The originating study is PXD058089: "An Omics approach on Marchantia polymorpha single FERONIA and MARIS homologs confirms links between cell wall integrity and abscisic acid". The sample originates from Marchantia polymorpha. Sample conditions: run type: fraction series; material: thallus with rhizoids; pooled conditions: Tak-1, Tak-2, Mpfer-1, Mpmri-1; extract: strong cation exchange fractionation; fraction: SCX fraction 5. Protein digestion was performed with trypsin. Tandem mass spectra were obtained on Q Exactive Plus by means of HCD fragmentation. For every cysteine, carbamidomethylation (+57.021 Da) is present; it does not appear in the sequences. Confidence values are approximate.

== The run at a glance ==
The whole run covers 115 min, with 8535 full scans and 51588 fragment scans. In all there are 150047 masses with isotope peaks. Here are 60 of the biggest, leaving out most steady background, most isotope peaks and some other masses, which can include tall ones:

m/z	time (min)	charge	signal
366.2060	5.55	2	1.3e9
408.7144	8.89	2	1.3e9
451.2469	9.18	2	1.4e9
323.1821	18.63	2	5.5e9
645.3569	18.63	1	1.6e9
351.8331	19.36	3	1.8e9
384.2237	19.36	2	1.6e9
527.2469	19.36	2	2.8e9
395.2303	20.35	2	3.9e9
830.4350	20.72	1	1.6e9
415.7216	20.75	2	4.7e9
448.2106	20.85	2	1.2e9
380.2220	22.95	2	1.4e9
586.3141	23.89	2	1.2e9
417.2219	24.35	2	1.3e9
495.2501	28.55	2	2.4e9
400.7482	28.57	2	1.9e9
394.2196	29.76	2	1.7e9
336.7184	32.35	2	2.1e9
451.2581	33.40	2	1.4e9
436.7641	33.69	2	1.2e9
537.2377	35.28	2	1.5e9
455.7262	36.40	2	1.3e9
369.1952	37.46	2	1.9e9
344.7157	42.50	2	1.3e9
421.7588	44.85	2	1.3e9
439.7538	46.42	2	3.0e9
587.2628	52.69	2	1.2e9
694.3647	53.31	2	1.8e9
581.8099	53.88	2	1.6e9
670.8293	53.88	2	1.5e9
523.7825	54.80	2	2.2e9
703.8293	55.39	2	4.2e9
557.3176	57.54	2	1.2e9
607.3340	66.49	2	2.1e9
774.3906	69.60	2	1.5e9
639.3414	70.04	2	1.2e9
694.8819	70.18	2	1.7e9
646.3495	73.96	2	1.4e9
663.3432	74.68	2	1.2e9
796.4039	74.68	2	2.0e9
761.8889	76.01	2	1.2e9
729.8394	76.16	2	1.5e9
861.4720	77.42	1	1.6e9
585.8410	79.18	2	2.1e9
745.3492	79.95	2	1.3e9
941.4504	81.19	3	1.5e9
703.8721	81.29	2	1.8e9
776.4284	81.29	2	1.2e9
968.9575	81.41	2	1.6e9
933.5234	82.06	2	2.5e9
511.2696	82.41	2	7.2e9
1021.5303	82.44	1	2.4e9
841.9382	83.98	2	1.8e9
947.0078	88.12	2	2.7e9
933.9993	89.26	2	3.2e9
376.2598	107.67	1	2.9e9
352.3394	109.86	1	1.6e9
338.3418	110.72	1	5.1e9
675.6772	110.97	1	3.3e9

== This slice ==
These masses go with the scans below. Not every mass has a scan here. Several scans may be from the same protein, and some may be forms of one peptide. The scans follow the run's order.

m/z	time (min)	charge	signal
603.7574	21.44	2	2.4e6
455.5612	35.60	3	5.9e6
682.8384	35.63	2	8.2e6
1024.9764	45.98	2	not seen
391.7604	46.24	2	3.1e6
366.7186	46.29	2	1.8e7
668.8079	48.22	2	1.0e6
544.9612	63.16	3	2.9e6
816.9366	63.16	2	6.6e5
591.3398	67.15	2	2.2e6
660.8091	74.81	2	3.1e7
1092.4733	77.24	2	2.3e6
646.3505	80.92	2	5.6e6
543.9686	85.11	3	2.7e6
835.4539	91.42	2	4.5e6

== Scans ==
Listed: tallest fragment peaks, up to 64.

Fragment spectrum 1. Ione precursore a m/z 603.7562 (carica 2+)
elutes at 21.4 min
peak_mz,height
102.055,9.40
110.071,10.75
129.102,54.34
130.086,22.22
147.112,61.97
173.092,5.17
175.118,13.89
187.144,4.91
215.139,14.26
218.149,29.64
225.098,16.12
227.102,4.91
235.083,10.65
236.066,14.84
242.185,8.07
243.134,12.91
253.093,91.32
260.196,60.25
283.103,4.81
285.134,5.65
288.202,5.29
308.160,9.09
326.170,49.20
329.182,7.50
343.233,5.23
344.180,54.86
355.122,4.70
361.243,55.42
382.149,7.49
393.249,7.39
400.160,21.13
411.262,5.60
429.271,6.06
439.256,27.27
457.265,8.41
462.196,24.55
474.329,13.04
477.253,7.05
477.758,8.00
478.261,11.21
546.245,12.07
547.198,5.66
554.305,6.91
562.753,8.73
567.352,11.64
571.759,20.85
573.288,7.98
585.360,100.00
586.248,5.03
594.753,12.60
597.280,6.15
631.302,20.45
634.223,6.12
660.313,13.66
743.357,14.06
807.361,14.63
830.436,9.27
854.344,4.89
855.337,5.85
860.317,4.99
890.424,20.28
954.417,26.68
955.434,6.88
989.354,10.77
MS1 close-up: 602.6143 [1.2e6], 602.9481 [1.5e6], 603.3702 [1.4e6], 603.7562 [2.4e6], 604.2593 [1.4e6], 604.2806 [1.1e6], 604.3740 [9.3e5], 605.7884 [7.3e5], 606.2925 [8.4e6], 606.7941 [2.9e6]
Peptide: DHFM[Oxidation]SPEEAK [high, 99%]
Source protein: ATP-dependent Clp protease proteolytic subunit (Mp_5g24510, A0AAF6BLU8)
Identified fragments: 102.055 [imm. E], 110.071 [imm. H], 129.102 [y_1-18], 130.086 [y_1-17], 147.112 [y_1], 218.149 [y_2], 225.098 [a_2], 235.083 [b_2-18], 253.093 [b_2], 329.182 [y_3-18], 382.149 [b_3-18], 400.160 [b_3], 546.245 [y_9(2+)], 547.198 [b_4], 571.759 [p-64(2+)], 573.288 [y_5], 594.753 [p-18(2+)], 634.223 [b_5], 660.313 [y_6], 743.357 [y_7-64], 807.361 [y_7], 860.317 [b_7], 890.424 [y_8-64], 954.417 [y_8], 989.354 [b_8]

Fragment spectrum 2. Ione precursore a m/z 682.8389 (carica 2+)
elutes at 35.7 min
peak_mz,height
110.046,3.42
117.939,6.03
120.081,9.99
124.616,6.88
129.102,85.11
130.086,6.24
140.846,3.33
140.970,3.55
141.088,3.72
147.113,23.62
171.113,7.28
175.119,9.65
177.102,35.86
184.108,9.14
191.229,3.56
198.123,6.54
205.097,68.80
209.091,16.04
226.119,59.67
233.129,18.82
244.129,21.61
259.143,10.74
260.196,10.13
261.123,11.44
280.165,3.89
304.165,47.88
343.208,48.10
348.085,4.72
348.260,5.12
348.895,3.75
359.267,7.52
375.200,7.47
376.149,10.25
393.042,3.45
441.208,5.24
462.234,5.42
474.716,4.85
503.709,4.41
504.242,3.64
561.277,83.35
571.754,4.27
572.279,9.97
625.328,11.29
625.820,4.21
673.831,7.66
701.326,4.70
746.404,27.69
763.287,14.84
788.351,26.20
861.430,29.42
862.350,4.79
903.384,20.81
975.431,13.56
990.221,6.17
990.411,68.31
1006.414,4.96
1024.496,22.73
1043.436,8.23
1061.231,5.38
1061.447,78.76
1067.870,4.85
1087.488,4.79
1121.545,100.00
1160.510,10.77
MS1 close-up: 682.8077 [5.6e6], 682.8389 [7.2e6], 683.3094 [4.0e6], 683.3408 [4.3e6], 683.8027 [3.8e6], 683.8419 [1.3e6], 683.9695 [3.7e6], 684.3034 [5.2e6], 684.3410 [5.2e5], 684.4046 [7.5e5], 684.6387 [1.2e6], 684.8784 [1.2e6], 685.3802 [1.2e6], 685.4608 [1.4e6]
Peptide: DKPYDGSQDVIK [high, 99%]
Source protein: Lon protease homolog, mitochondrial (AXG93_1200s1460, A0A176WK88)
Identified fragments: 129.102 [y_1-18], 130.086 [y_1-17], 147.113 [y_1], 226.119 [b_2-18], 244.129 [b_2], 260.196 [y_2], 359.267 [y_3], 376.149 [PYD internal], 503.709 [b_9(2+)], 504.242 [b_4], 561.277 [y_10(2+)], 625.328 [y_11(2+)], 673.831 [p-18(2+)], 746.404 [y_7], 861.430 [y_8], 1006.414 [b_9], 1024.496 [y_9], 1121.545 [y_10]

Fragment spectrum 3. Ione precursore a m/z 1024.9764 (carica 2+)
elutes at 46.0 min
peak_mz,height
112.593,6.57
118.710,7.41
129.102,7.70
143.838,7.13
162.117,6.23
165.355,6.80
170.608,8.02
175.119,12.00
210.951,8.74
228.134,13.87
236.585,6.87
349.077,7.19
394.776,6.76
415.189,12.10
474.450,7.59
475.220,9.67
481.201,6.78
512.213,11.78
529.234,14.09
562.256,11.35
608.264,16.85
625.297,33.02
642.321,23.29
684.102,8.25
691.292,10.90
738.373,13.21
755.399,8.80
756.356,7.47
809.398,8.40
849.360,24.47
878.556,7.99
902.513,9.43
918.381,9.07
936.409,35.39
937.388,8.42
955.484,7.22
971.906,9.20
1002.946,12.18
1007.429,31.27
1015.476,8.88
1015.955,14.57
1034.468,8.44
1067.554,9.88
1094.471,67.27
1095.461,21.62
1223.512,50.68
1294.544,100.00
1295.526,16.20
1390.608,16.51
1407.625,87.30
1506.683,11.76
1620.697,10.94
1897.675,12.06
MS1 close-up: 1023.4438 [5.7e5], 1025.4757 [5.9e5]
Peptide: INNSNVLAESASGTESNGER [high, 99%]
Source protein: Lon protease homolog, mitochondrial (AXG93_1200s1460, A0A176WK88)
Identified fragments: 175.119 [y_1], 228.134 [b_2], 415.189 [NSNV internal], 475.220 [y_4], 562.256 [y_5], 625.297 [b_6-17], 642.321 [b_6], 691.292 [y_6], 738.373 [b_7-17], 755.399 [b_7], 849.360 [y_8], 918.381 [y_9-18], 936.409 [y_9], 955.484 [b_9], 1007.429 [y_10], 1015.955 [p-18(2+)], 1094.471 [y_11], 1223.512 [y_12], 1294.544 [y_13], 1390.608 [y_14-17], 1407.625 [y_14], 1506.683 [y_15]

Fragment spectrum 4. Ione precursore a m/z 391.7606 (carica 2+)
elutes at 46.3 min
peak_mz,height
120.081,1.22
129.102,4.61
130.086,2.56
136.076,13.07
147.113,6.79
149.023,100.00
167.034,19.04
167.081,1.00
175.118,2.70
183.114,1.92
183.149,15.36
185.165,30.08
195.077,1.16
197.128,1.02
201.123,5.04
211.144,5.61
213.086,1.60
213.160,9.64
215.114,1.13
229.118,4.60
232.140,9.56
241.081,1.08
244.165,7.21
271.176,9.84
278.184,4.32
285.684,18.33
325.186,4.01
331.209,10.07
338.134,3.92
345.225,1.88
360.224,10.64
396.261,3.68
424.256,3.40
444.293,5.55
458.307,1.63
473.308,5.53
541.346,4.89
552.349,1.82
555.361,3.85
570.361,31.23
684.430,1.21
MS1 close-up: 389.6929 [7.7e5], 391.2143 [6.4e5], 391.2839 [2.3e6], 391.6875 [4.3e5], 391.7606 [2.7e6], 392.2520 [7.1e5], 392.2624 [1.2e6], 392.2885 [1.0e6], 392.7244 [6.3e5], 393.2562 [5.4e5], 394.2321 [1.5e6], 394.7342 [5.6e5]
Peptide: VLPIGGVK [fairly high, 95%]
Source protein: Lon protease homolog, mitochondrial (AXG93_1200s1460, A0A176WK88)
Identified fragments: 129.102 [y_1-18], 130.086 [y_1-17], 147.113 [y_1], 185.165 [a_2], 213.160 [b_2], 285.684 [y_6(2+)], 325.186 [PIGG internal], 360.224 [y_4], 424.256 [PIGGV internal], 473.308 [y_5], 570.361 [y_6]

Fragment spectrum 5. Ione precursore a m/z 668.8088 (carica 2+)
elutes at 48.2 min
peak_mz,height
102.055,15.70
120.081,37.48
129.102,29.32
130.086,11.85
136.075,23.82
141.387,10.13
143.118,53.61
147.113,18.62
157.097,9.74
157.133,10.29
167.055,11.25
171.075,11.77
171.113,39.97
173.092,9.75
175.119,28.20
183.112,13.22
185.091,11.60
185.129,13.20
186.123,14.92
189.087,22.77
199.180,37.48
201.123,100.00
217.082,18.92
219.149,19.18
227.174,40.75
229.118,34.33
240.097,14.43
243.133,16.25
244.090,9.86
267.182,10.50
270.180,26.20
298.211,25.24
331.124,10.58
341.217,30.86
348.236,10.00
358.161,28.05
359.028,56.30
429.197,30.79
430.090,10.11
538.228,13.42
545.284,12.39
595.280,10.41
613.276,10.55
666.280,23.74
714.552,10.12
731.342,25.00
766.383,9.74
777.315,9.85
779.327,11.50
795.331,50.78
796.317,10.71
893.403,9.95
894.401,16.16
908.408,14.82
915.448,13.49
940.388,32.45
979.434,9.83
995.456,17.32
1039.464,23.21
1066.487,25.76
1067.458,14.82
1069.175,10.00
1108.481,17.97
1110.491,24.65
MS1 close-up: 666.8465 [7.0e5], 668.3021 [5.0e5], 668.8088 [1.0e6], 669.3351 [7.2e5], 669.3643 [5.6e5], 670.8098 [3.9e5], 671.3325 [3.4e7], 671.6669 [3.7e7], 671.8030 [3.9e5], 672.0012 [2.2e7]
Peptide: DIEAIEQSM[Oxidation]ER [high, 99%]
Source protein: ATP-dependent Clp protease proteolytic subunit (Mp_5g24510, A0AAF6BLU8)
Identified fragments: 102.055 [imm. E], 175.119 [y_1], 201.123 [a_2], 229.118 [b_2], 358.161 [b_3], 429.197 [b_4], 538.228 [y_4], 666.280 [y_5], 777.315 [y_6-18], 795.331 [y_6], 908.408 [y_7], 915.448 [y_8-64], 979.434 [y_8], 1108.481 [y_9]

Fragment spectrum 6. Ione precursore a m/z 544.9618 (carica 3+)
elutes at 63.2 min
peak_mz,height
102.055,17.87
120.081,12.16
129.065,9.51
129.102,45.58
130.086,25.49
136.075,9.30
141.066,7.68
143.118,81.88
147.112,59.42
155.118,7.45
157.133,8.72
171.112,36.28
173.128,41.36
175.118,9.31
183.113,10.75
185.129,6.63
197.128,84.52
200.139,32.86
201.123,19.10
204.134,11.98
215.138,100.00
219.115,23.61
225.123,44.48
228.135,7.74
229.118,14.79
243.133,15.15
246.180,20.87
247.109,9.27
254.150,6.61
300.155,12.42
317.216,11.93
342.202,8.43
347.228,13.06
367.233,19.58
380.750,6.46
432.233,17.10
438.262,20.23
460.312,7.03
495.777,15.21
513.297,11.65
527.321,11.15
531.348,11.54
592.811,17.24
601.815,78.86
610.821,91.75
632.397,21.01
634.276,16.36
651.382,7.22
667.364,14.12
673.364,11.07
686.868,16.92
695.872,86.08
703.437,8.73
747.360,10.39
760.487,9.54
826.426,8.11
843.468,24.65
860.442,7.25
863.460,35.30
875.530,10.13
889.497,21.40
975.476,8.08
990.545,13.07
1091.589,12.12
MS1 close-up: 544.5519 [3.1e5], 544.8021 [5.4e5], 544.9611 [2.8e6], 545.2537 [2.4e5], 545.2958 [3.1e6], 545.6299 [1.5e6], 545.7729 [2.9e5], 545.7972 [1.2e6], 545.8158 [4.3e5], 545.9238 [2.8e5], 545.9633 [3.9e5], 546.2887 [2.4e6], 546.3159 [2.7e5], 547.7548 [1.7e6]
Peptide: ELGLETDDKTALTVK [high, 99%]
Source protein: Lon protease homolog, mitochondrial (AXG93_1200s1460, A0A176WK88)
Identified fragments: 102.055 [a_1], 129.102 [y_1-18], 130.086 [y_1-17], 143.118 [LG-28 internal], 147.112 [y_1], 157.133 [AL-28 internal], 171.112 [LG internal], 173.128 [TV-28 internal], 183.113 [TV-18 internal], 185.129 [AL internal], 201.123 [TV internal], 215.138 [a_2], 225.123 [b_2-18], 243.133 [b_2], 246.180 [y_2], 300.155 [b_3], 347.228 [y_3], 380.750 [y_7(2+)], 438.262 [y_8(2+)], 460.312 [y_4], 495.777 [y_9(2+)], 531.348 [y_5], 601.815 [y_11-18(2+)], 610.821 [y_11(2+)], 632.397 [y_6], 667.364 [y_12(2+)], 686.868 [y_13-18(2+)], 695.872 [y_13(2+)], 760.487 [y_7], 990.545 [y_9], 1091.589 [y_10]

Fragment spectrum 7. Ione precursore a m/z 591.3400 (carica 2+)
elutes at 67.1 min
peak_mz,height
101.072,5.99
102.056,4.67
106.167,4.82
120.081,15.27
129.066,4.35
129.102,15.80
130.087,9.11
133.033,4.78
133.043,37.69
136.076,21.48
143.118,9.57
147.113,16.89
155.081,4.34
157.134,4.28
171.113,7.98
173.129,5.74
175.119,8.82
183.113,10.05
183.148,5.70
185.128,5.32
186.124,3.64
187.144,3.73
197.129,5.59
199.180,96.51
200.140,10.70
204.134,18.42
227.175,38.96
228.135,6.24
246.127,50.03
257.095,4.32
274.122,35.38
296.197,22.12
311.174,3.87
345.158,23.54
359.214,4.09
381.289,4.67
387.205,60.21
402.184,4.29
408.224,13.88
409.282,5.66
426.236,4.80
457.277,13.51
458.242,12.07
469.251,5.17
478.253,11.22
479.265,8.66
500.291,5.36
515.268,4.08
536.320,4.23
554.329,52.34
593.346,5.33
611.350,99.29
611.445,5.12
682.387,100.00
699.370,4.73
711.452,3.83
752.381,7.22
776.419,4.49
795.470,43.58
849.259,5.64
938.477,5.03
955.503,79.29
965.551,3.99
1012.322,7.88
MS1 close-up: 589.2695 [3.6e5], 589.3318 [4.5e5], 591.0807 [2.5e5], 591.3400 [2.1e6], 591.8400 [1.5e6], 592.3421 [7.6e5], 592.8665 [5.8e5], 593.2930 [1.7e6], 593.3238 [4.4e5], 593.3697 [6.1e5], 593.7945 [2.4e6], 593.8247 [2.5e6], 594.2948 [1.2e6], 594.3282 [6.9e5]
Peptide: IICLAGPPGVGK [high, 99%]
Source protein: Lon protease homolog, mitochondrial (AXG93_1200s1460, A0A176WK88)
Identified fragments: 101.072 [AG-28 internal], 129.066 [AG internal], 129.102 [y_1-18], 130.087 [y_1-17], 133.043 [imm. C(cam)], 147.113 [y_1], 155.081 [GP internal], 157.134 [LA-28 internal], 185.128 [LA internal], 186.124 [y_2-18], 199.180 [a_2], 204.134 [y_2], 227.175 [b_2], 246.127 [IC-28 internal], 274.122 [IC internal], 311.174 [PGVG internal], 345.158 [CLA internal], 359.214 [a_3], 387.205 [b_3], 408.224 [PPGVG internal], 457.277 [y_5], 458.242 [ICLA internal], 478.253 [y_10(2+)], 500.291 [b_4], 554.329 [y_6], 611.350 [y_7], 682.387 [y_8], 795.470 [y_9], 938.477 [y_10-17], 955.503 [y_10]

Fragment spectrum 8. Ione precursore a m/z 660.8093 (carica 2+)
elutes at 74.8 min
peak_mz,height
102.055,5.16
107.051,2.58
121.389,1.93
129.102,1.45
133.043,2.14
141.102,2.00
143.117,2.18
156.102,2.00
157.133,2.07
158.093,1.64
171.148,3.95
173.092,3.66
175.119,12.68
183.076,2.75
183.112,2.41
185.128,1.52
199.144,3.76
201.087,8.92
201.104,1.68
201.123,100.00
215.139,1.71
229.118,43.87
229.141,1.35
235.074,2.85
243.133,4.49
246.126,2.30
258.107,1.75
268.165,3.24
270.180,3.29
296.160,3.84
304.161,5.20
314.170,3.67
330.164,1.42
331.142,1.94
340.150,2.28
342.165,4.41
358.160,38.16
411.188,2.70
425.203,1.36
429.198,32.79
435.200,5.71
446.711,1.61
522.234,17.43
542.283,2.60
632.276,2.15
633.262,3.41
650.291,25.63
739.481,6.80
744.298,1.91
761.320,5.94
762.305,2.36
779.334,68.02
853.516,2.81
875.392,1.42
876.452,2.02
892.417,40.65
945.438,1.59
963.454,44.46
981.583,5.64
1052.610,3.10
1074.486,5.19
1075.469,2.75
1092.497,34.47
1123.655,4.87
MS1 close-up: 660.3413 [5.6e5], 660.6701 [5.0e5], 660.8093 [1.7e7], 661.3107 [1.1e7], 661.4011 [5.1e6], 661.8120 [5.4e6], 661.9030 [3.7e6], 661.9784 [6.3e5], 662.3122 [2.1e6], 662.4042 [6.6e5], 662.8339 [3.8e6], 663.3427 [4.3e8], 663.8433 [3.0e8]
Against scan 5, this peptide measures about 16.00 Da lighter. Shared peaks include that scan's b_2, b_3, b_4 and y_1. Shifted by that mass: that scan's y_4 to 522.234, y_5 to 650.291, y_6 to 779.334, y_7 to 892.417, y_8 to 963.454.
Peptide: DIEAIEQSMER [high, 99%]
Source protein: ATP-dependent Clp protease proteolytic subunit (Mp_5g24510, A0AAF6BLU8)
Identified fragments: 102.055 [imm. E], 157.133 [AI-28 internal], 158.093 [y_1-17], 173.092 [EA-28 internal], 175.119 [y_1], 183.076 [EA-18 internal], 185.128 [AI internal], 201.087 [EA internal], 201.123 [a_2], 215.139 [IE-28 internal], 229.118 [b_2], 243.133 [IE internal], 258.107 [EQ internal], 296.160 [IEA-18 internal], 304.161 [y_2], 314.170 [IEA internal], 330.164 [a_3], 340.150 [b_3-18], 358.160 [b_3], 411.188 [b_4-18], 429.198 [b_4], 435.200 [y_3], 446.711 [y_7(2+)], 522.234 [y_4], 542.283 [b_5], 632.276 [y_5-18], 633.262 [y_5-17], 650.291 [y_5], 761.320 [y_6-18], 762.305 [y_6-17], 779.334 [y_6], 875.392 [y_7-17], 892.417 [y_7], 945.438 [y_8-18], 963.454 [y_8], 1074.486 [y_9-18], 1075.469 [y_9-17], 1092.497 [y_9]
Probable co-eluting peptide: VVAAGANPIQIIR (2+, m/z 661.40): 199.144 [b_2], 270.180 [b_3], 739.481 [y_6], 981.583 [y_9], 1123.655 [y_11]

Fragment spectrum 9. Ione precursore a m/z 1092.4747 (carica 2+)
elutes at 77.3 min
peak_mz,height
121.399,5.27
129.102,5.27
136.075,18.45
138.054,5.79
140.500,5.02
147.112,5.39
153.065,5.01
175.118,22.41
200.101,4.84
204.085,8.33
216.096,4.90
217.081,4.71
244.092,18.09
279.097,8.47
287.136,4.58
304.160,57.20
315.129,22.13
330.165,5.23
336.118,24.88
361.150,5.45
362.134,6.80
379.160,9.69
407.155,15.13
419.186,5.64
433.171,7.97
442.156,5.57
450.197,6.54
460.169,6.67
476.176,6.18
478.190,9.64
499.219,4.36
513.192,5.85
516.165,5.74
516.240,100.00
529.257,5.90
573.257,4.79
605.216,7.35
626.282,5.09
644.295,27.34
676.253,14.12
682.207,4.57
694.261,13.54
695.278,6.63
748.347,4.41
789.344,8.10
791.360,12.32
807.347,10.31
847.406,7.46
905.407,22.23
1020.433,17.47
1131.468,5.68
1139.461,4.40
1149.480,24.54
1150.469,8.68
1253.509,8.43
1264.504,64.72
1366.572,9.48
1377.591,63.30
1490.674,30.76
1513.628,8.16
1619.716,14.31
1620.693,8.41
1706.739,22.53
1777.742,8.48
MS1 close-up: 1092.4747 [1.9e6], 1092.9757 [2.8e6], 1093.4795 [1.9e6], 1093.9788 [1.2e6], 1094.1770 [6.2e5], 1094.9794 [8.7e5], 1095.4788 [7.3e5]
Peptide: YDGAASEIIDEDNFQPDER [high, 99%]
Source protein: Uncharacterized protein (AXG93_2338s1200, A0A176VJ29)
Identified fragments: 136.075 [imm. Y], 175.118 [y_1], 200.101 [GAA internal], 217.081 [SE internal], 244.092 [DGA internal], 279.097 [b_2], 287.136 [y_2-17], 304.160 [y_2], 315.129 [DGAA internal], 330.165 [SEI internal], 336.118 [b_3], 379.160 [a_4], 407.155 [b_4], 419.186 [y_3], 450.197 [a_5], 478.190 [b_5], 516.240 [y_4], 626.282 [y_5-18], 644.295 [y_5], 676.253 [b_7-18], 694.261 [b_7], 789.344 [b_8-18], 791.360 [y_6], 807.347 [b_8], 905.407 [y_7], 1020.433 [y_8], 1131.468 [y_9-18], 1149.480 [y_9], 1264.504 [y_10], 1377.591 [y_11], 1490.674 [y_12], 1619.716 [y_13], 1706.739 [y_14]

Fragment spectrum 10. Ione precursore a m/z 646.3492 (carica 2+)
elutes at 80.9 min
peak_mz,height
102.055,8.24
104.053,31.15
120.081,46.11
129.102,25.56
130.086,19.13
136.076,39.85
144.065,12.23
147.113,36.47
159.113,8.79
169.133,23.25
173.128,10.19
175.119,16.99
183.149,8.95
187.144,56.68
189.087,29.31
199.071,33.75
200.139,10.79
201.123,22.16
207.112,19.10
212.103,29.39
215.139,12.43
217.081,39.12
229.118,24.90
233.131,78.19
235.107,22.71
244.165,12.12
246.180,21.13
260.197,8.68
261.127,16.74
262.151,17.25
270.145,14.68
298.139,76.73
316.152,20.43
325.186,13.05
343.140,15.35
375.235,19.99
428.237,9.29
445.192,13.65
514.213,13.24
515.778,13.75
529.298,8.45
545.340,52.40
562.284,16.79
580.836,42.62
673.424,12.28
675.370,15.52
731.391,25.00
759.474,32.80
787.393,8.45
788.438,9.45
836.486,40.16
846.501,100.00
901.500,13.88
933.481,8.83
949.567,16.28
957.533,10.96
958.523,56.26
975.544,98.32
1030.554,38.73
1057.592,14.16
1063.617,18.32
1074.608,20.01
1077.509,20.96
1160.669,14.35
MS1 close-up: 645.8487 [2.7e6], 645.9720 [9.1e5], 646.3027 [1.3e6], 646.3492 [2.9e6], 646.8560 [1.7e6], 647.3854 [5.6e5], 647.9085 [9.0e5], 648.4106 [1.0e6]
Peptide: FSVGGLGDVAEIK [high, 99%]
Source protein: Lon protease homolog, mitochondrial (AXG93_1200s1460, A0A176WK88)
Identified fragments: 102.055 [imm. E], 120.081 [imm. F], 129.102 [y_1-18], 130.086 [y_1-17], 147.113 [y_1], 207.112 [a_2], 235.107 [b_2], 260.197 [y_2], 529.298 [y_11(2+)], 731.391 [y_7], 901.500 [y_9], 958.523 [y_10], 1057.592 [y_11]

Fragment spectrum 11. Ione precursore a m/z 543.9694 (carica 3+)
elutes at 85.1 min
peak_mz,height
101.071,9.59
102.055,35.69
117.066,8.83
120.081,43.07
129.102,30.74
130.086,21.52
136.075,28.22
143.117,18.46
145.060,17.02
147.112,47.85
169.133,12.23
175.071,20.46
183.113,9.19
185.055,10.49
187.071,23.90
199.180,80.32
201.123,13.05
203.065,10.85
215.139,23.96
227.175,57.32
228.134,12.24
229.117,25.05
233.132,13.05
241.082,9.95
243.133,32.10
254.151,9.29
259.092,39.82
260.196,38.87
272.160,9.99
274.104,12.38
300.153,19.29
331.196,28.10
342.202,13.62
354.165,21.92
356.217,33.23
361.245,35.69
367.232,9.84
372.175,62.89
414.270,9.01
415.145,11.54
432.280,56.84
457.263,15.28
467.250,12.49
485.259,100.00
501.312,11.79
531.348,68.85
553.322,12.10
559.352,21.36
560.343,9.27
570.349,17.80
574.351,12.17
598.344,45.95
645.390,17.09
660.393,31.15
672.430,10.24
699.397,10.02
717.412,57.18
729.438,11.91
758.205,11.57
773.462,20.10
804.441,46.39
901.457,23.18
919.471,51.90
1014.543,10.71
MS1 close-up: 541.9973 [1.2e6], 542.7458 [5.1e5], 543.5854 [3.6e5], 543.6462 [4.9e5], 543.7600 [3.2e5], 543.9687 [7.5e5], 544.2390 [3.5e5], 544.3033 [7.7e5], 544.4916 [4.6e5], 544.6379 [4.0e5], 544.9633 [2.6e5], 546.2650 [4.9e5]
Peptide: IIEELLDSGEVATLK [high, 99%]
Source protein: Lon protease homolog, mitochondrial (AXG93_1200s1460, A0A176WK88)
Identified fragments: 102.055 [imm. E], 117.066 [SG-28 internal], 129.102 [y_1-18], 130.086 [y_1-17], 145.060 [SG internal], 147.112 [y_1], 175.071 [DS-28 internal], 185.055 [DS-18 internal], 187.071 [GE internal], 199.180 [a_2], 201.123 [LD-28 internal], 203.065 [DS internal], 215.139 [TL internal], 227.175 [b_2], 229.117 [LD internal], 241.082 [EE-18 internal], 243.133 [IE internal], 254.151 [VAT-18 internal], 259.092 [EE internal], 260.196 [y_2], 272.160 [VAT internal], 274.104 [SGE internal], 300.153 [EVA internal], 342.202 [LLD internal], 354.165 [IEE-18 internal], 356.217 [b_3], 361.245 [y_3], 372.175 [IEE internal], 414.270 [y_4-18], 432.280 [y_4], 457.263 [a_4], 467.250 [b_4-18], 485.259 [b_4], 531.348 [y_5], 570.349 [a_5], 598.344 [b_5], 660.393 [y_6], 699.397 [y_7-18], 717.412 [y_7], 804.441 [y_8], 901.457 [y_9-18], 919.471 [y_9], 1014.543 [y_10-18]

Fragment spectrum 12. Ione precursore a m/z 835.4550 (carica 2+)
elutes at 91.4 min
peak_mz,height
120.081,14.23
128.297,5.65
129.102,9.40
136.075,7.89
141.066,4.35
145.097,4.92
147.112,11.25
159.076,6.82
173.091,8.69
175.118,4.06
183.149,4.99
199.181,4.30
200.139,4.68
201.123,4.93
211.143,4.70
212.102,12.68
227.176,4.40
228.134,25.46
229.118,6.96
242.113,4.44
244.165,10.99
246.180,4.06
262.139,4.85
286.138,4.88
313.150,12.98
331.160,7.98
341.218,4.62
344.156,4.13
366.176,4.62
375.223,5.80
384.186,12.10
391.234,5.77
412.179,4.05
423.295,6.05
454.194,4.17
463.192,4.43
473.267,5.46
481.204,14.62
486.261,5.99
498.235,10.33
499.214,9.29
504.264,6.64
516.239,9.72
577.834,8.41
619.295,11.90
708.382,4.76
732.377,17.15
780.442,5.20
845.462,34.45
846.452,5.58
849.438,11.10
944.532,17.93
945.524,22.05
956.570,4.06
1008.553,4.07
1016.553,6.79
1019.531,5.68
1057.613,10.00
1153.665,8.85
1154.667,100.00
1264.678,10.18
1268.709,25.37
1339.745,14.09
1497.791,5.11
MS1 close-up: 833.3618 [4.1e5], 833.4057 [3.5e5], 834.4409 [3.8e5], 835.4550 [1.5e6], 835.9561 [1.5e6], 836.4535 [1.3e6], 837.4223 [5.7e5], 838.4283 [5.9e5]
Peptide: ATGTANPLVLIDEIDK [high, 99%]
Source protein: Lon protease homolog, mitochondrial (AXG93_1200s1460, A0A176WK88)
Identified fragments: 129.102 [y_1-18], 141.066 [TG-18 internal], 145.097 [a_2], 147.112 [y_1], 159.076 [TG internal], 173.091 [b_2], 183.149 [PL-28 internal], 199.181 [LI-28 internal], 201.123 [ID-28 internal], 211.143 [PL internal], 212.102 [b_3-18], 227.176 [LI internal], 229.118 [ID internal], 262.139 [y_2], 313.150 [b_4-18], 331.160 [b_4], 344.156 [GTAN internal], 375.223 [y_3], 384.186 [b_5-18], 423.295 [PLVL internal], 486.261 [y_4-18], 498.235 [b_6-18], 499.214 [b_6-17], 504.264 [y_4], 516.239 [b_6], 577.834 [y_10(2+)], 619.295 [y_5], 732.377 [y_6], 845.462 [y_7], 944.532 [y_8], 1057.613 [y_9], 1154.667 [y_10], 1268.709 [y_11], 1339.745 [y_12]

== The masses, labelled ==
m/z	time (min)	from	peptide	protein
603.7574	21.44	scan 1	DHFM[Oxidation]SPEEAK	ATP-dependent Clp protease proteolytic subunit (A0AAF6BLU8)
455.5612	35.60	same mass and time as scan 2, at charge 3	DKPYDGSQDVIK	Lon protease homolog, mitochondrial (A0A176WK88)
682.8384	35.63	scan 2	DKPYDGSQDVIK	Lon protease homolog, mitochondrial (A0A176WK88)
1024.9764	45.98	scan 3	INNSNVLAESASGTESNGER	Lon protease homolog, mitochondrial (A0A176WK88)
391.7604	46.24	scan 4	VLPIGGVK	Lon protease homolog, mitochondrial (A0A176WK88)
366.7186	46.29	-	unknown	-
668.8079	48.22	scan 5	DIEAIEQSM[Oxidation]ER	ATP-dependent Clp protease proteolytic subunit (A0AAF6BLU8)
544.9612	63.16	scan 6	ELGLETDDKTALTVK	Lon protease homolog, mitochondrial (A0A176WK88)
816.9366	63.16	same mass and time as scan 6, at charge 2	ELGLETDDKTALTVK	Lon protease homolog, mitochondrial (A0A176WK88)
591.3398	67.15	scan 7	IICLAGPPGVGK	Lon protease homolog, mitochondrial (A0A176WK88)
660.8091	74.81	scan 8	DIEAIEQSMER	ATP-dependent Clp protease proteolytic subunit (A0AAF6BLU8)
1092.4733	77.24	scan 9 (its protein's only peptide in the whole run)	YDGAASEIIDEDNFQPDER	Uncharacterized protein (A0A176VJ29) (rests on one peptide)
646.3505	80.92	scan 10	FSVGGLGDVAEIK	Lon protease homolog, mitochondrial (A0A176WK88)
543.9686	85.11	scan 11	IIEELLDSGEVATLK	Lon protease homolog, mitochondrial (A0A176WK88)
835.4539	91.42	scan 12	ATGTANPLVLIDEIDK	Lon protease homolog, mitochondrial (A0A176WK88)

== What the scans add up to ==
- Scans 1, 5 and 8: 2 peptides of ATP-dependent Clp protease proteolytic subunit (Mp_5g24510, A0AAF6BLU8). These scans cover residues 194-214 of its 241 residues.
- Scans 2, 3, 4, 6, 7, 10, 11 and 12: 8 peptides of Lon protease homolog, mitochondrial (AXG93_1200s1460, A0A176WK88). These scans cover residues 317-328, 442-456, 556-567, 585-597, 617-632, 776-810 and 990-997 of its 1082 residues.